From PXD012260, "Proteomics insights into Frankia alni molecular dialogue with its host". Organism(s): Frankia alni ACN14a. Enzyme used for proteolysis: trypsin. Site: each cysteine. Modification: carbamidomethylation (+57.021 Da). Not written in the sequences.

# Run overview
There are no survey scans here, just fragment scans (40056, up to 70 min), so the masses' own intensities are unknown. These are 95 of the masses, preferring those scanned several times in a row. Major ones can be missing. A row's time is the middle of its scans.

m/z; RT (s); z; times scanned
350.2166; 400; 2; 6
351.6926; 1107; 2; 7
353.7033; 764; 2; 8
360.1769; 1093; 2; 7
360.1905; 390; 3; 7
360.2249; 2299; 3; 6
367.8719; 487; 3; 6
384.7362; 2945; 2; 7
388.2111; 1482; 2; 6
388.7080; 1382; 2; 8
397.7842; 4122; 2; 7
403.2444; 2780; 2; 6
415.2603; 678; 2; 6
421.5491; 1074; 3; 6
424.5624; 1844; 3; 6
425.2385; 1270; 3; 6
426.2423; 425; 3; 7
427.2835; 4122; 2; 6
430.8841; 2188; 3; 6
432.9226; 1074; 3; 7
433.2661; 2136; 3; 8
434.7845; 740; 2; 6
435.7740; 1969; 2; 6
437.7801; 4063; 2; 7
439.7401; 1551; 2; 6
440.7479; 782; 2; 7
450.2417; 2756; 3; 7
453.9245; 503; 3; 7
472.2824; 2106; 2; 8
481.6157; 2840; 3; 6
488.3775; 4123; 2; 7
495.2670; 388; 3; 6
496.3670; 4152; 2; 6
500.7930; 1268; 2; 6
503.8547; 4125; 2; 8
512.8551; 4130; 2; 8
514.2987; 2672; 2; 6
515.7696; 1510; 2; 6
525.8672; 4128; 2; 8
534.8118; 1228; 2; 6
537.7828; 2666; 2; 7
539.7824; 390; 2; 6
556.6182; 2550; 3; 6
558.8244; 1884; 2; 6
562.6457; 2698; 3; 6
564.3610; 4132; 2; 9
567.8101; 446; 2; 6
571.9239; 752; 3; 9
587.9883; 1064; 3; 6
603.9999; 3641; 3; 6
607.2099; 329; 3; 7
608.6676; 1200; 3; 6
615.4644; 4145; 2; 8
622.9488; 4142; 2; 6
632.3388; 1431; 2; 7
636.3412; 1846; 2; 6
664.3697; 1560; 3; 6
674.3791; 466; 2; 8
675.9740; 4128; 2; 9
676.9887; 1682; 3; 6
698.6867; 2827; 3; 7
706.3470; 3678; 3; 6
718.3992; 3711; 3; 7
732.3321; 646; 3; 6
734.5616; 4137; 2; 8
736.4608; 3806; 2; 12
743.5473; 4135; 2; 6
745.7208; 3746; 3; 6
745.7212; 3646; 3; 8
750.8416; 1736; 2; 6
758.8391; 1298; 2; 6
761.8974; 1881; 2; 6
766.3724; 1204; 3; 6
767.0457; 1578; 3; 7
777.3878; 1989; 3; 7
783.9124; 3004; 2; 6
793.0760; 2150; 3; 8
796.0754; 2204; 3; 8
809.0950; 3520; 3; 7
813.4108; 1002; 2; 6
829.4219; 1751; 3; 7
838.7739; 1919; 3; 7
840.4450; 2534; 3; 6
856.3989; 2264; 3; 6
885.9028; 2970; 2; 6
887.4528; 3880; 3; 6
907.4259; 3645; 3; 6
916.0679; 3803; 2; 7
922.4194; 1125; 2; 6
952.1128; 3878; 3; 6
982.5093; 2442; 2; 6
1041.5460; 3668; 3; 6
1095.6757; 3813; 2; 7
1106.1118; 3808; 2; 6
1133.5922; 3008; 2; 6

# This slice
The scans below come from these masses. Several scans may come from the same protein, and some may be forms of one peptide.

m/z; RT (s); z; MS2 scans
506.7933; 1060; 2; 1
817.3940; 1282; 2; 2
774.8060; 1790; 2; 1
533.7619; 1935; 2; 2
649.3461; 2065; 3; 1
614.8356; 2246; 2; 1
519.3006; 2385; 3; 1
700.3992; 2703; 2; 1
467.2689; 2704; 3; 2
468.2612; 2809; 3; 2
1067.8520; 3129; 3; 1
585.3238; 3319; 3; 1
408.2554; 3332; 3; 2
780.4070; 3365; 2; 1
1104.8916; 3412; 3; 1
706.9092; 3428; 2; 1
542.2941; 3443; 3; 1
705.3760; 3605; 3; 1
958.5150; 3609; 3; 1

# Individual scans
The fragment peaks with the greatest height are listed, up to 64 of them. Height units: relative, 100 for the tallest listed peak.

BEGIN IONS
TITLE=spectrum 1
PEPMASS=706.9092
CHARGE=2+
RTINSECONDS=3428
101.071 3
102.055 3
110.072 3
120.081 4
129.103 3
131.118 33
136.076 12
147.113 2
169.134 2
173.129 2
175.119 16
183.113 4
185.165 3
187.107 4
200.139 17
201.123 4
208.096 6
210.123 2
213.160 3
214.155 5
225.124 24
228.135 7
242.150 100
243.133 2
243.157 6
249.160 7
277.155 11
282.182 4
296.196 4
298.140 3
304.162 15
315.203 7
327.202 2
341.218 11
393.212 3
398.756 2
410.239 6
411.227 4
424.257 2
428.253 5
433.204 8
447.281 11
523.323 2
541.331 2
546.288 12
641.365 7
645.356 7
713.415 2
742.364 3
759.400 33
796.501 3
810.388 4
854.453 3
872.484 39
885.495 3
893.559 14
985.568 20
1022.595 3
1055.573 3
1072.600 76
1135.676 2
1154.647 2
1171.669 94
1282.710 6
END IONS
What each peak is: y1 = 175.12, y2 = 304.16, y3 = 433.20, y4 = 546.29, y5 = 645.36, y6 = 759.40, y7 = 872.48, y8 = 985.57, y9 = 1072.60, y10 = 1171.67, b2 = 242.15, b3 = 341.22, b4 = 428.25, b5 = 541.33, y9-NH3 = 1055.57, y10-NH3 = 1154.65, y11-NH3 = 1282.71, y11-H2O++ = 641.37, b2-NH3 = 225.12, b4-H2O = 410.24, b4-NH3 = 411.23, b5-H2O = 523.32, a2 = 214.16, int SL-CO = 173.13, int SL-H2O = 183.11, int VL-CO = 185.17, int VS = 187.11, int QV-CO = 200.14, int SL = 201.12, int VL = 213.16, int QV = 228.14, int LE = 243.13, int LNV = 327.20, immonium Q = 101.07, immonium E = 102.06
Putative IDs: {"IQVSLLNVLEER": "secure, 99%"}

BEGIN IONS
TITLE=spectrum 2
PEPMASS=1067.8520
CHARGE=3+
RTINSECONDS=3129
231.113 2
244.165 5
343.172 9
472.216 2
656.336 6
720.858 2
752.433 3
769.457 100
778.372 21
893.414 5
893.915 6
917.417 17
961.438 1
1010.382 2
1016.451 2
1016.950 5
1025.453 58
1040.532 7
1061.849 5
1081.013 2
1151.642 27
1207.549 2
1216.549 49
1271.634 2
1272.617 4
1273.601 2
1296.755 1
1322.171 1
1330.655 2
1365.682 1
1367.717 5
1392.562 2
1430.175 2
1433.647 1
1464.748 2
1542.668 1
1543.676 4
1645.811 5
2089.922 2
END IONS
What each peak is: y7 = 769.46, y11 = 1151.64, y13 = 1367.72, y15 = 1645.81, y19++ = 1081.01, b3 = 343.17, b4 = 472.22, b10 = 1040.53, b12++ = 656.34, b13++ = 720.86, b14++ = 778.37, b16++ = 917.42, b18++ = 1025.45, b22++ = 1216.55, y7-NH3 = 752.43, b18-H2O++ = 1016.45, b18-NH3++ = 1016.95, b22-H2O++ = 1207.55, parent-NH3+++ = 1061.85
Putative IDs: {"RADEVGALLDRDEDYDTDPIGDPPITVSR picked at isotope +1": "probable, 90%"}

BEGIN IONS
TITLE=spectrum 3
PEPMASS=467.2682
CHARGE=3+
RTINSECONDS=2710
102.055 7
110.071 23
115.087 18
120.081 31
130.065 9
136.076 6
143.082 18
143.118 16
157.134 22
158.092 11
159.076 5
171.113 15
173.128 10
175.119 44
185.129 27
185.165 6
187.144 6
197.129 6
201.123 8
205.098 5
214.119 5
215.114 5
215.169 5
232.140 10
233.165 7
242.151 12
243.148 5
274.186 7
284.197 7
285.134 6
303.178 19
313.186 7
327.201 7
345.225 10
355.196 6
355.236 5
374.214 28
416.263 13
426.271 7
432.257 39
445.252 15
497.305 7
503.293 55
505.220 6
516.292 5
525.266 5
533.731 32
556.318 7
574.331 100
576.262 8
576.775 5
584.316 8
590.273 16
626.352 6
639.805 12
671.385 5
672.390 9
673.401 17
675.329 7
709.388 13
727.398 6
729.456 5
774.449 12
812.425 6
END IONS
What each peak is: y1 = 175.12, y2 = 274.19, y3 = 345.23, y4 = 432.26, y5 = 503.29, y6 = 574.33, y7 = 673.40, y8 = 774.45, b2 = 185.13, b3 = 284.20, b4 = 355.24, b5 = 426.27, b6 = 497.31, b7 = 626.35, b8 = 727.40, y1-NH3 = 158.09, y5-H2O++ = 243.15, y6-H2O = 556.32, b8-H2O = 709.39, a2 = 157.13, int AA-CO = 115.09, int AA = 143.08, int AV-CO = 143.12, int AS = 159.08, int AV = 171.11, int TV-CO = 173.13, int TV = 201.12, int AAA = 214.12, int AVA = 242.15, int AVAA = 313.19, immonium E = 102.06
Putative IDs: {"LAVAAAETVAASAVR": "secure, 99%"}

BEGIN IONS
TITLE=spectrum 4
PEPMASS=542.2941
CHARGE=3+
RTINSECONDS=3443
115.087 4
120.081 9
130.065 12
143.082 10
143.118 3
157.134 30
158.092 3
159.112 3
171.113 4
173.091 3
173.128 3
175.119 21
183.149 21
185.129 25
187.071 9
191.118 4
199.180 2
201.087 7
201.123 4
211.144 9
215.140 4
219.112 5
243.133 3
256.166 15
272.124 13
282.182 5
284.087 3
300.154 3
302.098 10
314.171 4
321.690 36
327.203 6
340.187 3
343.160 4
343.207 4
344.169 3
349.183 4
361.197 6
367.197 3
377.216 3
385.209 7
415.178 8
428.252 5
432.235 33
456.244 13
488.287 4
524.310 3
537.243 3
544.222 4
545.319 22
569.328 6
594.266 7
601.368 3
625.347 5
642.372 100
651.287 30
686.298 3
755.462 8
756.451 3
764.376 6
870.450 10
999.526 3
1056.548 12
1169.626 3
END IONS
What each peak is: y1 = 175.12, y2 = 361.20, y3 = 432.24, y4 = 545.32, y5 = 642.37, y5++ = 321.69, y6 = 755.46, y8 = 999.53, y9 = 1056.55, y10 = 1169.63, b2 = 185.13, b3 = 256.17, b4 = 327.20, b5 = 456.24, b6 = 569.33, y1-NH3 = 158.09, y2-NH3 = 344.17, y5-NH3 = 625.35, a2 = 157.13, a5 = 428.25, int AA-CO = 115.09, int AA = 143.08, int LG-CO = 143.12, int LG = 171.11, int AE-CO = 173.09, int LP-CO = 183.15, int GE = 187.07, int AE = 201.09, int LP = 211.14, int EL-CO = 215.14, int EL = 243.13, int AAE = 272.12, int PIA = 282.18, int GED-H2O = 284.09, int ELG = 300.15, int GED = 302.10, int AEL = 314.17, int LAAE = 385.21
Putative IDs: {"ALAAELGEDLPIAWR": "secure, 99%"}

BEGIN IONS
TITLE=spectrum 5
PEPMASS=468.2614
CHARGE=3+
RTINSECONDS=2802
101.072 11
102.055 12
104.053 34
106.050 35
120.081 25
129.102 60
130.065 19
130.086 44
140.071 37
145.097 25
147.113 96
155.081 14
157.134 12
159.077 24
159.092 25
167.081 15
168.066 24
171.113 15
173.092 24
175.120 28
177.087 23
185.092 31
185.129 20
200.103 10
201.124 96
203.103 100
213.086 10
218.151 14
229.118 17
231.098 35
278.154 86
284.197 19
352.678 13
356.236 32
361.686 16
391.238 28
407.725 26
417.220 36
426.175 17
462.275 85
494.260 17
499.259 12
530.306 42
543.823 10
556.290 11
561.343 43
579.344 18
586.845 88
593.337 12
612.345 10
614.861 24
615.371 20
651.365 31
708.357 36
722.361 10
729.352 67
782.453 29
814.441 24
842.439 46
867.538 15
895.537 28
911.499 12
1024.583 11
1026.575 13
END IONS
What each peak is: y1 = 147.11, y2 = 278.15, y3 = 391.24, y4 = 462.28, y5 = 561.34, y9++ = 530.31, y10++ = 586.85, y11++ = 651.37, b2 = 231.10, b6 = 729.35, b7 = 842.44, y1-H2O = 129.10, y1-NH3 = 130.09, b2-H2O = 213.09, a2 = 203.10, a7 = 814.44, int AL-CO = 157.13, int VA = 171.11, int AL = 185.13, int LVA = 284.20, immonium E = 102.06, immonium M = 104.05
Putative IDs: {"TELRDNLVALMK": "secure, 99%"}

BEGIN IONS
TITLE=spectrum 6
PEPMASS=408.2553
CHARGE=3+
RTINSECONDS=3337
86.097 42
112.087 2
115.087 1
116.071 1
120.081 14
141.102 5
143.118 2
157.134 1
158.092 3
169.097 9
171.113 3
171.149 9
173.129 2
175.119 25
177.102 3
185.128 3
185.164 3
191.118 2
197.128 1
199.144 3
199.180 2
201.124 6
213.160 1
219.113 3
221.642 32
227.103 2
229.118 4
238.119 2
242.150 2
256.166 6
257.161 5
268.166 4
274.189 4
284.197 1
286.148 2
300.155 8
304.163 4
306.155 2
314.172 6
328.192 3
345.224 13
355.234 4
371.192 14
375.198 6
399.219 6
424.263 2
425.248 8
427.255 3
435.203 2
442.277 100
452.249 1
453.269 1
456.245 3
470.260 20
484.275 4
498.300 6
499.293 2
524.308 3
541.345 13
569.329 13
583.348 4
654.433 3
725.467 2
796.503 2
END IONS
What each peak is: y1 = 175.12, y2 = 274.19, y3 = 345.22, y4 = 442.28, y4++ = 221.64, y5 = 541.35, y6 = 654.43, y7 = 725.47, y8 = 796.50, b2 = 199.14, b3 = 314.17, b4 = 427.26, b6 = 569.33, y1-NH3 = 158.09, y2-NH3 = 257.16, y4-NH3 = 425.25, a2 = 171.15, int PA-CO = 141.10, int AV-CO = 143.12, int LA-CO = 157.13, int PA = 169.10, int AV = 171.11, int LA = 185.13, int IV-CO = 185.16, int VP = 197.13, int DL-CO = 201.12, int IV = 213.16, int DL = 229.12, int LAA = 256.17, int VPA = 268.17, int AIV = 284.20, int DLA = 300.16, int AAIV = 355.23, int DLAA = 371.19, immonium L/I = 86.10, immonium R-NH3 = 112.09
Putative IDs: {"VVDLAAIVPAVR": "secure, 99%"}

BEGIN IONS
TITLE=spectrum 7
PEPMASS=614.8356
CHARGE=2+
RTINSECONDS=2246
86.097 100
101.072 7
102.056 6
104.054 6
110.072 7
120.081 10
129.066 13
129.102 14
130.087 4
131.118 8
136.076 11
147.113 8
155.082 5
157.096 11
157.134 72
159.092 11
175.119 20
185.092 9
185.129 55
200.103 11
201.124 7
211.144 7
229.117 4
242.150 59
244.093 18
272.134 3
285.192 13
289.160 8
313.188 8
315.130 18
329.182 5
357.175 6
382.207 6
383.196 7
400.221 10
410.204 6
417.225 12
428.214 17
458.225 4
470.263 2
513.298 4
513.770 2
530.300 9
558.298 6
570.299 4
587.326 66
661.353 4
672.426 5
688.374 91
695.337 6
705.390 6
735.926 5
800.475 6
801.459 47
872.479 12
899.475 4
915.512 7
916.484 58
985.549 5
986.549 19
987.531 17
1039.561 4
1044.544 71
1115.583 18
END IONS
What each peak is: y1 = 175.12, y2 = 289.16, y3 = 417.23, y4 = 530.30, y5 = 587.33, y6 = 688.37, y7 = 801.46, y8 = 916.48, y9 = 987.53, y10 = 1044.54, y11 = 1115.58, y11++ = 558.30, b2 = 185.13, b3 = 242.15, b4 = 313.19, b5 = 428.21, y2-NH3 = 272.13, y5-NH3 = 570.30, y10-H2O++ = 513.77, b5-H2O = 410.20, a2 = 157.13, a4 = 285.19, a5 = 400.22, int AG = 129.07, int AGA = 200.10, int DL-CO = 201.12, int DL = 229.12, int GAD = 244.09, int AGAD = 315.13, int GADL = 357.18, immonium L/I = 86.10, immonium Q = 101.07
Putative IDs: {"LAGADLTGLQNR": "secure, 99%"}

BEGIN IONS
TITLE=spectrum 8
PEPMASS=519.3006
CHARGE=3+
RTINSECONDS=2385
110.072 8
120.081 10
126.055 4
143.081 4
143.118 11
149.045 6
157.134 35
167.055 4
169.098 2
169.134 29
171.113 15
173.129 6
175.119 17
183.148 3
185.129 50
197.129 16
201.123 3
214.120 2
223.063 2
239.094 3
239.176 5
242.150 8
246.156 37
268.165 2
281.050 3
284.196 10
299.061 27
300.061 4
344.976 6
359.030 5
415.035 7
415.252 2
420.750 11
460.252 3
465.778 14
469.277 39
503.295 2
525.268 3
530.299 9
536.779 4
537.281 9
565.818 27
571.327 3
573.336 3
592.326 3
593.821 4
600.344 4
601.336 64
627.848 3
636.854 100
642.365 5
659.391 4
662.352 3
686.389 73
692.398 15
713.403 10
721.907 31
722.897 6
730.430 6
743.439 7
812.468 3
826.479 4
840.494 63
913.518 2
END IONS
Compared with scan 3, the neutral mass is about 156.10 Da heavier. The peaks in common include that scan's b2, b3 and y1. Moved by the same mass: that scan's y5 to 659.39 (y6 here), y6 to 730.43 (y7 here).
What each peak is: y1 = 175.12, y6 = 659.39, y7 = 730.43, y8++ = 415.25, y9++ = 465.78, y10++ = 530.30, y11++ = 565.82, y12++ = 601.34, y13++ = 636.85, y14++ = 686.39, y15++ = 721.91, b2 = 185.13, b3 = 284.20, y5-NH3 = 571.33, y6-NH3 = 642.37, y7-NH3 = 713.40, y8-NH3 = 812.47, y9-NH3 = 913.52, y12-H2O++ = 592.33, y13-H2O++ = 627.85, a2 = 157.13, int AA = 143.08, int AV-CO = 143.12, int AV = 171.11, int TV-CO = 173.13, int TV = 201.12, int AAA = 214.12, int AVA = 242.15
Putative IDs: {"LAVAAAETVAASAVRR": "secure, 99%"}
Probably co-isolated: VPPGLIVDAR (2+), giving b2 = 197.13, y2 = 246.16, y4 = 460.25, y5 = 573.34, y7 = 743.44, y8 = 840.49

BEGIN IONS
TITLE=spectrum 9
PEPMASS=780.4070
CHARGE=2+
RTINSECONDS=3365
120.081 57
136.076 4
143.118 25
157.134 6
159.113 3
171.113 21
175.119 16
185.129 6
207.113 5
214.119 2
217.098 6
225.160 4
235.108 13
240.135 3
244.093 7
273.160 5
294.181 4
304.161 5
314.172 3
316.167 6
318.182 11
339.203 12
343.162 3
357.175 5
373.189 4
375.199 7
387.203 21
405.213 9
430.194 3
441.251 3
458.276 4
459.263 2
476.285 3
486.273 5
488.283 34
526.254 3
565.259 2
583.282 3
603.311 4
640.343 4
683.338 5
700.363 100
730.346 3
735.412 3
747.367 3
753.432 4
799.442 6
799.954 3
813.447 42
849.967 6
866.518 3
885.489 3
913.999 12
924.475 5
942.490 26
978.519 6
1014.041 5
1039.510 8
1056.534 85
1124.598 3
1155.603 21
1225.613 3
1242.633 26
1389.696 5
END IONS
What each peak is: y1 = 175.12, y2 = 304.16, y3 = 375.20, y4 = 488.28, y5 = 603.31, y6 = 700.36, y7 = 813.45, y8 = 942.49, y9 = 1056.53, y10 = 1155.60, y11 = 1242.63, y12 = 1389.70, b2 = 171.11, b3 = 318.18, b4 = 405.21, b7 = 747.37, y6-NH3 = 683.34, y8-H2O = 924.48, y9-NH3 = 1039.51, y11-NH3 = 1225.61, b4-H2O = 387.20, b5-H2O = 486.27, b7-NH3 = 730.35, a2 = 143.12, int LA-CO = 157.13, int LA = 185.13, int FS-CO = 207.11, int VN = 214.12, int FS-H2O = 217.10, int FS = 235.11, int NE = 244.09, int LAE = 314.17, int VNE = 343.16, int NEL = 357.18, int SVNE = 430.19, int PDLAE = 526.25, immonium F = 120.08
Putative IDs: {"GIFSVNELPDLAER": "secure, 99%"}

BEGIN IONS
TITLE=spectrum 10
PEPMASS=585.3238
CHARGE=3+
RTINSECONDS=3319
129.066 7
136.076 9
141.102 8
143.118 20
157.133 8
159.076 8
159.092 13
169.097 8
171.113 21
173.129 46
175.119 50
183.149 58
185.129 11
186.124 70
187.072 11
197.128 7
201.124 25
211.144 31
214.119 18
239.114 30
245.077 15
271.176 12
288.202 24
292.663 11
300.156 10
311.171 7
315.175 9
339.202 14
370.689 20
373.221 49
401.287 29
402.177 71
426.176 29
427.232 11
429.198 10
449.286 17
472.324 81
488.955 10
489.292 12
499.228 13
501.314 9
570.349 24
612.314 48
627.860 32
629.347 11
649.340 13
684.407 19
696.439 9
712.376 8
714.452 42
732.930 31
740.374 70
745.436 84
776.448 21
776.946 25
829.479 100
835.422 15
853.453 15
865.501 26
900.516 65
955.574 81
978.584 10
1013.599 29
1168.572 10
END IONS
What each peak is: y1 = 175.12, y2 = 288.20, y3 = 401.29, y4 = 472.32, y6 = 714.45, y7 = 829.48, y8 = 900.52, y9 = 1013.60, b2 = 239.11, b3 = 402.18, b4 = 499.23, b5 = 612.31, b6 = 740.37, b6++ = 370.69, b7 = 853.45, b7++ = 427.23, b10 = 1168.57, y2-NH3 = 271.18, y6-H2O = 696.44, a6 = 712.38, int LA-CO = 157.13, int AD-CO = 159.08, int PL-CO = 183.15, int LA = 185.13, int AD = 187.07, int PL = 211.14, int DE = 245.08, int LAD = 300.16, int PLQ = 339.20, int LADE = 429.20, immonium Y = 136.08
Putative IDs: {"THYPLQLADELALIR picked at isotope +1": "probable, 90%"}

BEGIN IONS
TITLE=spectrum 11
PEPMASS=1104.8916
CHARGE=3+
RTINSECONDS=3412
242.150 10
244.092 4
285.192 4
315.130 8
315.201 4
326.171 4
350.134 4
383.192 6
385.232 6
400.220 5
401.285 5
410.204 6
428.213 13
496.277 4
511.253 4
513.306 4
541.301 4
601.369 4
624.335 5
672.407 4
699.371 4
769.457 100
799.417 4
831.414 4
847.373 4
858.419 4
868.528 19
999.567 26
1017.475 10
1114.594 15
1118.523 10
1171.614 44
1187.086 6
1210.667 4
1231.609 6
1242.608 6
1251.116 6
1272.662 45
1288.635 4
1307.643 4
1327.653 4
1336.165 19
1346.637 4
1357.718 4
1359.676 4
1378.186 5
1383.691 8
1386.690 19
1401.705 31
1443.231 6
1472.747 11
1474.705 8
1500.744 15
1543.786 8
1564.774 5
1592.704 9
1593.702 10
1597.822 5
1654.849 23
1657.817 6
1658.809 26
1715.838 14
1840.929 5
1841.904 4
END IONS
What each peak is: y3 = 401.29, y5 = 601.37, y6 = 672.41, y7 = 769.46, y7++ = 385.23, y8 = 868.53, y9 = 999.57, y10 = 1114.59, y11 = 1171.61, y12 = 1272.66, y13 = 1401.71, y15 = 1597.82, y15++ = 799.42, y16 = 1654.85, y18 = 1840.93, y22++ = 1187.09, y23++ = 1251.12, y24++ = 1307.64, y25++ = 1336.17, y26++ = 1386.69, y27++ = 1443.23, y30++ = 1564.77, b3 = 242.15, b5 = 428.21, b6 = 541.30, b8 = 699.37, b12 = 1210.67, b13 = 1357.72, b14 = 1472.75, b15 = 1543.79, b16 = 1658.81, b17 = 1715.84, b17++ = 858.42, y4-NH3 = 513.31, y13-H2O = 1383.69, y23-NH3++ = 1242.61, y25-NH3++ = 1327.65, y26-NH3++ = 1378.19, b5-H2O = 410.20, b7-H2O = 624.34, a5 = 400.22, int GAD = 244.09, int AGAD = 315.13, int PVE = 326.17, int GPVE = 383.19
Putative IDs: {"LAGADLTGLQNRFDADGPVETGDMVPAAELLR": "secure, 99%"}

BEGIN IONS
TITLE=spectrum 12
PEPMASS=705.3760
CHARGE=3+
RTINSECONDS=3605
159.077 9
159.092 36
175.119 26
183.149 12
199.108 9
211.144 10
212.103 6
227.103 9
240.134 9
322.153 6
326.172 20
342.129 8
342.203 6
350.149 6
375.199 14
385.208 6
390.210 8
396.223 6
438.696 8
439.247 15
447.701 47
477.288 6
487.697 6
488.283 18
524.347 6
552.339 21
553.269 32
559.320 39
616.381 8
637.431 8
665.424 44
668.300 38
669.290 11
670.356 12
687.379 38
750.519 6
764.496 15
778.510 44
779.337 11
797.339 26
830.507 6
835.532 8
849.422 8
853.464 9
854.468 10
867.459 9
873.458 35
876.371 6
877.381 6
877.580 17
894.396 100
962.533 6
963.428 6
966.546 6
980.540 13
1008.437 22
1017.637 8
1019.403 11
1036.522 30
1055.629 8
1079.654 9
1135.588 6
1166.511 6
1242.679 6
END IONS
What each peak is: y1 = 175.12, y3 = 390.21, y4 = 553.27, y5 = 668.30, y6 = 797.34, y7 = 894.40, y7++ = 447.70, y8 = 1008.44, y10 = 1166.51, b2 = 211.14, b5 = 552.34, b6 = 665.42, b7 = 778.51, b8 = 877.58, y6-H2O = 779.34, y7-H2O++ = 438.70, b10-H2O = 1017.64, a2 = 183.15, a5 = 524.35, a6 = 637.43, int AS = 159.08, int PE-CO = 199.11, int NP = 212.10, int PE = 227.10, int PLD = 326.17, int PED = 342.13, int LDL = 342.20
Putative IDs: {"LPLDLLLVASANPEDYTNR": "secure, 98%"}

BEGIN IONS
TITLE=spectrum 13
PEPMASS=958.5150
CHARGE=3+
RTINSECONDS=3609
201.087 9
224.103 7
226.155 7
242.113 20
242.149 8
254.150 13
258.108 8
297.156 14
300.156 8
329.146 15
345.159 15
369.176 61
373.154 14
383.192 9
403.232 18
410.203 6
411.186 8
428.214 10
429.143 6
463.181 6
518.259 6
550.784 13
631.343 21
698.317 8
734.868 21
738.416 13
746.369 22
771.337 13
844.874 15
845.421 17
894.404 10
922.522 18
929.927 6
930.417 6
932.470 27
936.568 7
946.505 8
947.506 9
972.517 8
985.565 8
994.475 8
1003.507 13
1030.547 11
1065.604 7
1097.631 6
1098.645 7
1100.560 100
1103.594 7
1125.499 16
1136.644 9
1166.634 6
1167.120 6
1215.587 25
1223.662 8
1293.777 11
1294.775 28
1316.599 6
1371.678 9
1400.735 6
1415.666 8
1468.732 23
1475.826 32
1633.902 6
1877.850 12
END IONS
What each peak is: y8 = 936.57, y9 = 1065.60, y10 = 1136.64, y13 = 1475.83, y13++ = 738.42, y15 = 1633.90, y17++ = 922.52, y22++ = 1166.63, b2 = 258.11, b3 = 329.15, b4 = 428.21, b4-H2O = 410.20, b4-NH3 = 411.19
Putative IDs: {"QEAVISWAGSPLGTPELAEHLVEIVAR picked at isotope +1": "probable, 90%"}

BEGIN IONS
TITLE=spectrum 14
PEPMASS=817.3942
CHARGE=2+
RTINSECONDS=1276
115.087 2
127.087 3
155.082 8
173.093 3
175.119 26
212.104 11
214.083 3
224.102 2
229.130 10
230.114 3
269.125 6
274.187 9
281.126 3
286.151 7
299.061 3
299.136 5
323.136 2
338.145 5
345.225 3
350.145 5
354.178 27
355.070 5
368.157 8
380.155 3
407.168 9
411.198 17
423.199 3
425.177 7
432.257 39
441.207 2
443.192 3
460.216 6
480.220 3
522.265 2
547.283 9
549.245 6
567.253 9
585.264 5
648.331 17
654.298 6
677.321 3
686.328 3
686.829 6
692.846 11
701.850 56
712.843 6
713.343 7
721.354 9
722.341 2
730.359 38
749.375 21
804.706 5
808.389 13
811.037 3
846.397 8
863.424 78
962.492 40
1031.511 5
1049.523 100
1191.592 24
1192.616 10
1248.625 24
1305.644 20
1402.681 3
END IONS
What each peak is: none
Putative IDs: no peptide assigned

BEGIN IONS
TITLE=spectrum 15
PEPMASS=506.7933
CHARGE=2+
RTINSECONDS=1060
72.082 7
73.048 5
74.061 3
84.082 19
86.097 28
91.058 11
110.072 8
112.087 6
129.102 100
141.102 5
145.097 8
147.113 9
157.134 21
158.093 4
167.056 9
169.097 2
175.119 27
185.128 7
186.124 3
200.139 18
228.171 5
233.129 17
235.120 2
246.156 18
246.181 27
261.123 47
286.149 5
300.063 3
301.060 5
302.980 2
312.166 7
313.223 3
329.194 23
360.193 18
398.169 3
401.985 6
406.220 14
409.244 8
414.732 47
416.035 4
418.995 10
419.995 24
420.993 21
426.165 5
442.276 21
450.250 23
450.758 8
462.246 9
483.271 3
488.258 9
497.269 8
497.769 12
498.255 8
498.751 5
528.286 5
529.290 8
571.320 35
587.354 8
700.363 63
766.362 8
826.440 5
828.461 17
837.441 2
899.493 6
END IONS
What each peak is: y1 = 175.12, y3 = 329.19, y4 = 442.28, y5 = 571.32, y6 = 700.36, y7 = 828.46, y7++ = 414.73, y8 = 899.49, y8++ = 450.25, b2 = 185.13, b3 = 313.22, y1-NH3 = 158.09, y3-NH3 = 312.17, y7-NH3++ = 406.22, a2 = 157.13, immonium K-NH3 = 84.08, immonium L/I = 86.10, immonium R-NH3 = 112.09
Putative IDs: {"LAKEELPGR": "secure, 99%"}

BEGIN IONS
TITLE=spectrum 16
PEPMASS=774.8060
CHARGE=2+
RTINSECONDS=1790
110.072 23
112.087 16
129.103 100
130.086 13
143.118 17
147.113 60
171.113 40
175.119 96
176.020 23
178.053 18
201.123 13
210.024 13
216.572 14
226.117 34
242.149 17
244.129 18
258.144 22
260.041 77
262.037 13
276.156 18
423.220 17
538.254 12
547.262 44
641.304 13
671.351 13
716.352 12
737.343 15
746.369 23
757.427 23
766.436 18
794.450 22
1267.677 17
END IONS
What each peak is: none
Putative IDs: none found

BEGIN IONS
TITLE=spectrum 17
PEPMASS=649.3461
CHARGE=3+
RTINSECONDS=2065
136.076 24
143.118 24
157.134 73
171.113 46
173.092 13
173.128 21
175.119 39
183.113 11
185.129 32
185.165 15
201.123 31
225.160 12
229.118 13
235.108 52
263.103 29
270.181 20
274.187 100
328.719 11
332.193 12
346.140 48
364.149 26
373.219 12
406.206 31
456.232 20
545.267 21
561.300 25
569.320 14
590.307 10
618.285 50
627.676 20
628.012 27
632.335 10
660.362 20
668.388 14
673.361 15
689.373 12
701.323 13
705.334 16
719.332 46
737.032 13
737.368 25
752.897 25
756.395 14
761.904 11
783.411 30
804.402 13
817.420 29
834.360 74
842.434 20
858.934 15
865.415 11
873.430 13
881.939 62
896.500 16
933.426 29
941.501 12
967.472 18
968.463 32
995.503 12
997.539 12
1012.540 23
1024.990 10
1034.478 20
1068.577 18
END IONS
What each peak is: y1 = 175.12, y3 = 373.22, y5 = 545.27, y6 = 673.36, b7 = 842.43, b8 = 941.50, b9 = 1012.54, y7-CH4SO = 756.40, parent-CH4SO+++ = 627.68, parent-CH4SO+++ 13C = 628.01
Putative IDs: {"TELRDNLVALM(ox)KGDTPR picked at isotope +1": "probable, 85%"}

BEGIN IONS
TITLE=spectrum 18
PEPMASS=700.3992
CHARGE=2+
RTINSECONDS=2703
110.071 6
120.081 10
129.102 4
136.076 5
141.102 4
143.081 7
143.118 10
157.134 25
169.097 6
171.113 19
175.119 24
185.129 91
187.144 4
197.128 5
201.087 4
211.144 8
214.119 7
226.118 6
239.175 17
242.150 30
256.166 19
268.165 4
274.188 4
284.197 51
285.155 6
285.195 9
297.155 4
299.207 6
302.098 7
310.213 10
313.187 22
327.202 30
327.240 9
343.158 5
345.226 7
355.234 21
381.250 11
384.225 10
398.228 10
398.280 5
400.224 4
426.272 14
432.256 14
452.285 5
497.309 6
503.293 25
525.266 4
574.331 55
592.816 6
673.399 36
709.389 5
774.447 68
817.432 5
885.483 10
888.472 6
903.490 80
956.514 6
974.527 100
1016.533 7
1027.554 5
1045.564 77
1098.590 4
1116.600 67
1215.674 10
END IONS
The same neutral mass as scan 3, in a different charge state and at about the same time. Recurring here: that scan's y1, y2, y3, y4, y5, y6, y7 and y8.
What each peak is: y1 = 175.12, y2 = 274.19, y3 = 345.23, y4 = 432.26, y5 = 503.29, y6 = 574.33, y7 = 673.40, y8 = 774.45, y9 = 903.49, y10 = 974.53, y11 = 1045.56, y12 = 1116.60, y13 = 1215.67, b2 = 185.13, b3 = 284.20, b4 = 355.23, b5 = 426.27, b6 = 497.31, y9-H2O = 885.48, y10-H2O = 956.51, y11-H2O = 1027.55, y12-H2O = 1098.59, b8-H2O = 709.39, a2 = 157.13, a4 = 327.24, int AA = 143.08, int AV-CO = 143.12, int AV = 171.11, int AE = 201.09, int AAA = 214.12, int AVA = 242.15, int AVAA = 313.19
Putative IDs: {"LAVAAAETVAASAVR": "secure, 99%"}

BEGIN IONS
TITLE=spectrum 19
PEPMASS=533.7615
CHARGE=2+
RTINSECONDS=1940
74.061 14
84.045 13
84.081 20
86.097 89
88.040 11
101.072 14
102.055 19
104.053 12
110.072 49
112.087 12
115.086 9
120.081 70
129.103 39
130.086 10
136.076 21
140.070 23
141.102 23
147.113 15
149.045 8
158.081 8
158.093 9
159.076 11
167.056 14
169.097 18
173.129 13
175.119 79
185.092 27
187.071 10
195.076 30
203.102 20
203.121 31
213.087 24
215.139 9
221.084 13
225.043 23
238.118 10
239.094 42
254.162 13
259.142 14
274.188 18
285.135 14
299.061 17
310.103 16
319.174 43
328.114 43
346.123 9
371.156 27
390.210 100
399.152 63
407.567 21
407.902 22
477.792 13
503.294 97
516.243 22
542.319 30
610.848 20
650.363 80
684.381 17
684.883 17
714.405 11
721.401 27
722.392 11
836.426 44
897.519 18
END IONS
What each peak is: y1 = 175.12, y3 = 319.17, y4 = 390.21, y5 = 503.29, y6 = 650.36, y7 = 721.40, y8 = 836.43, b3 = 346.12, y1-NH3 = 158.09, b2-H2O = 213.09, b3-H2O = 328.11, b4-H2O = 399.15, a1 = 102.06, a2 = 203.10, int DA-CO = 159.08, int DA = 187.07, immonium T = 74.06, immonium E-H2O = 84.05, immonium L/I = 86.10, immonium D = 88.04, immonium R-NH3 = 112.09, immonium F = 120.08
Putative IDs: {"ETDAFLAGSR": "secure, 99%"}

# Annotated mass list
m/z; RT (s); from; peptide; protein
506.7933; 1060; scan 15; LAKEELPGR; Magnesium chelatase (Q0RCI7)
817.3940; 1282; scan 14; unlabelled; -
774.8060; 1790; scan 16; unlabelled; -
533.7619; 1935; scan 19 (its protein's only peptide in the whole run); ETDAFLAGSR; Uncharacterized protein (Q0RC06) (rests on one peptide)
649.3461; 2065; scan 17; TELRDNLVALM(ox)KGDTPR picked at isotope +1; Magnesium chelatase (Q0RCI7)
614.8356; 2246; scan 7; LAGADLTGLQNR; Magnesium chelatase (Q0RCI7)
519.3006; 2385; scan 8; LAVAAAETVAASAVRR; Magnesium chelatase (Q0RCI7)
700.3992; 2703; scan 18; LAVAAAETVAASAVR; Magnesium chelatase (Q0RCI7)
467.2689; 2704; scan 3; LAVAAAETVAASAVR; Magnesium chelatase (Q0RCI7)
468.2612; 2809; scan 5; TELRDNLVALMK; Magnesium chelatase (Q0RCI7)
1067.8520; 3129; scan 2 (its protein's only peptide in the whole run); RADEVGALLDRDEDYDTDPIGDPPITVSR picked at isotope +1; Uncharacterized protein (Q0RC06) (rests on one peptide)
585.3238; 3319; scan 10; THYPLQLADELALIR picked at isotope +1; Magnesium chelatase (Q0RCI7)
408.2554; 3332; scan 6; VVDLAAIVPAVR; Magnesium chelatase (Q0RCI7)
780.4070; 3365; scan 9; GIFSVNELPDLAER; Magnesium chelatase (Q0RCI7)
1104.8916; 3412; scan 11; LAGADLTGLQNRFDADGPVETGDMVPAAELLR; Magnesium chelatase (Q0RCI7)
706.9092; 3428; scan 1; IQVSLLNVLEER; Magnesium chelatase (Q0RCI7)
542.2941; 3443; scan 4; ALAAELGEDLPIAWR; Magnesium chelatase (Q0RCI7)
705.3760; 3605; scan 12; LPLDLLLVASANPEDYTNR; Magnesium chelatase (Q0RCI7)
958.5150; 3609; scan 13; QEAVISWAGSPLGTPELAEHLVEIVAR picked at isotope +1; Magnesium chelatase (Q0RCI7)

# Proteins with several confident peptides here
- Scans 1, 3, 4, 5, 6, 7, 8, 9, 10, 11, 12, 13, 15, 17 and 18: 14 peptides of Magnesium chelatase (FRAAL6214, Q0RCI7). These scans cover residues 16-32, 104-118, 170-195, 206-224, 241-282, 303-318, 331-342, 375-406 and 449-457 of its 462 residues.
- Scans 2 and 19: 2 peptides of Uncharacterized protein (FRAAL6401, Q0RC06). These scans cover residues 7-35 and 62-71 of its 99 residues.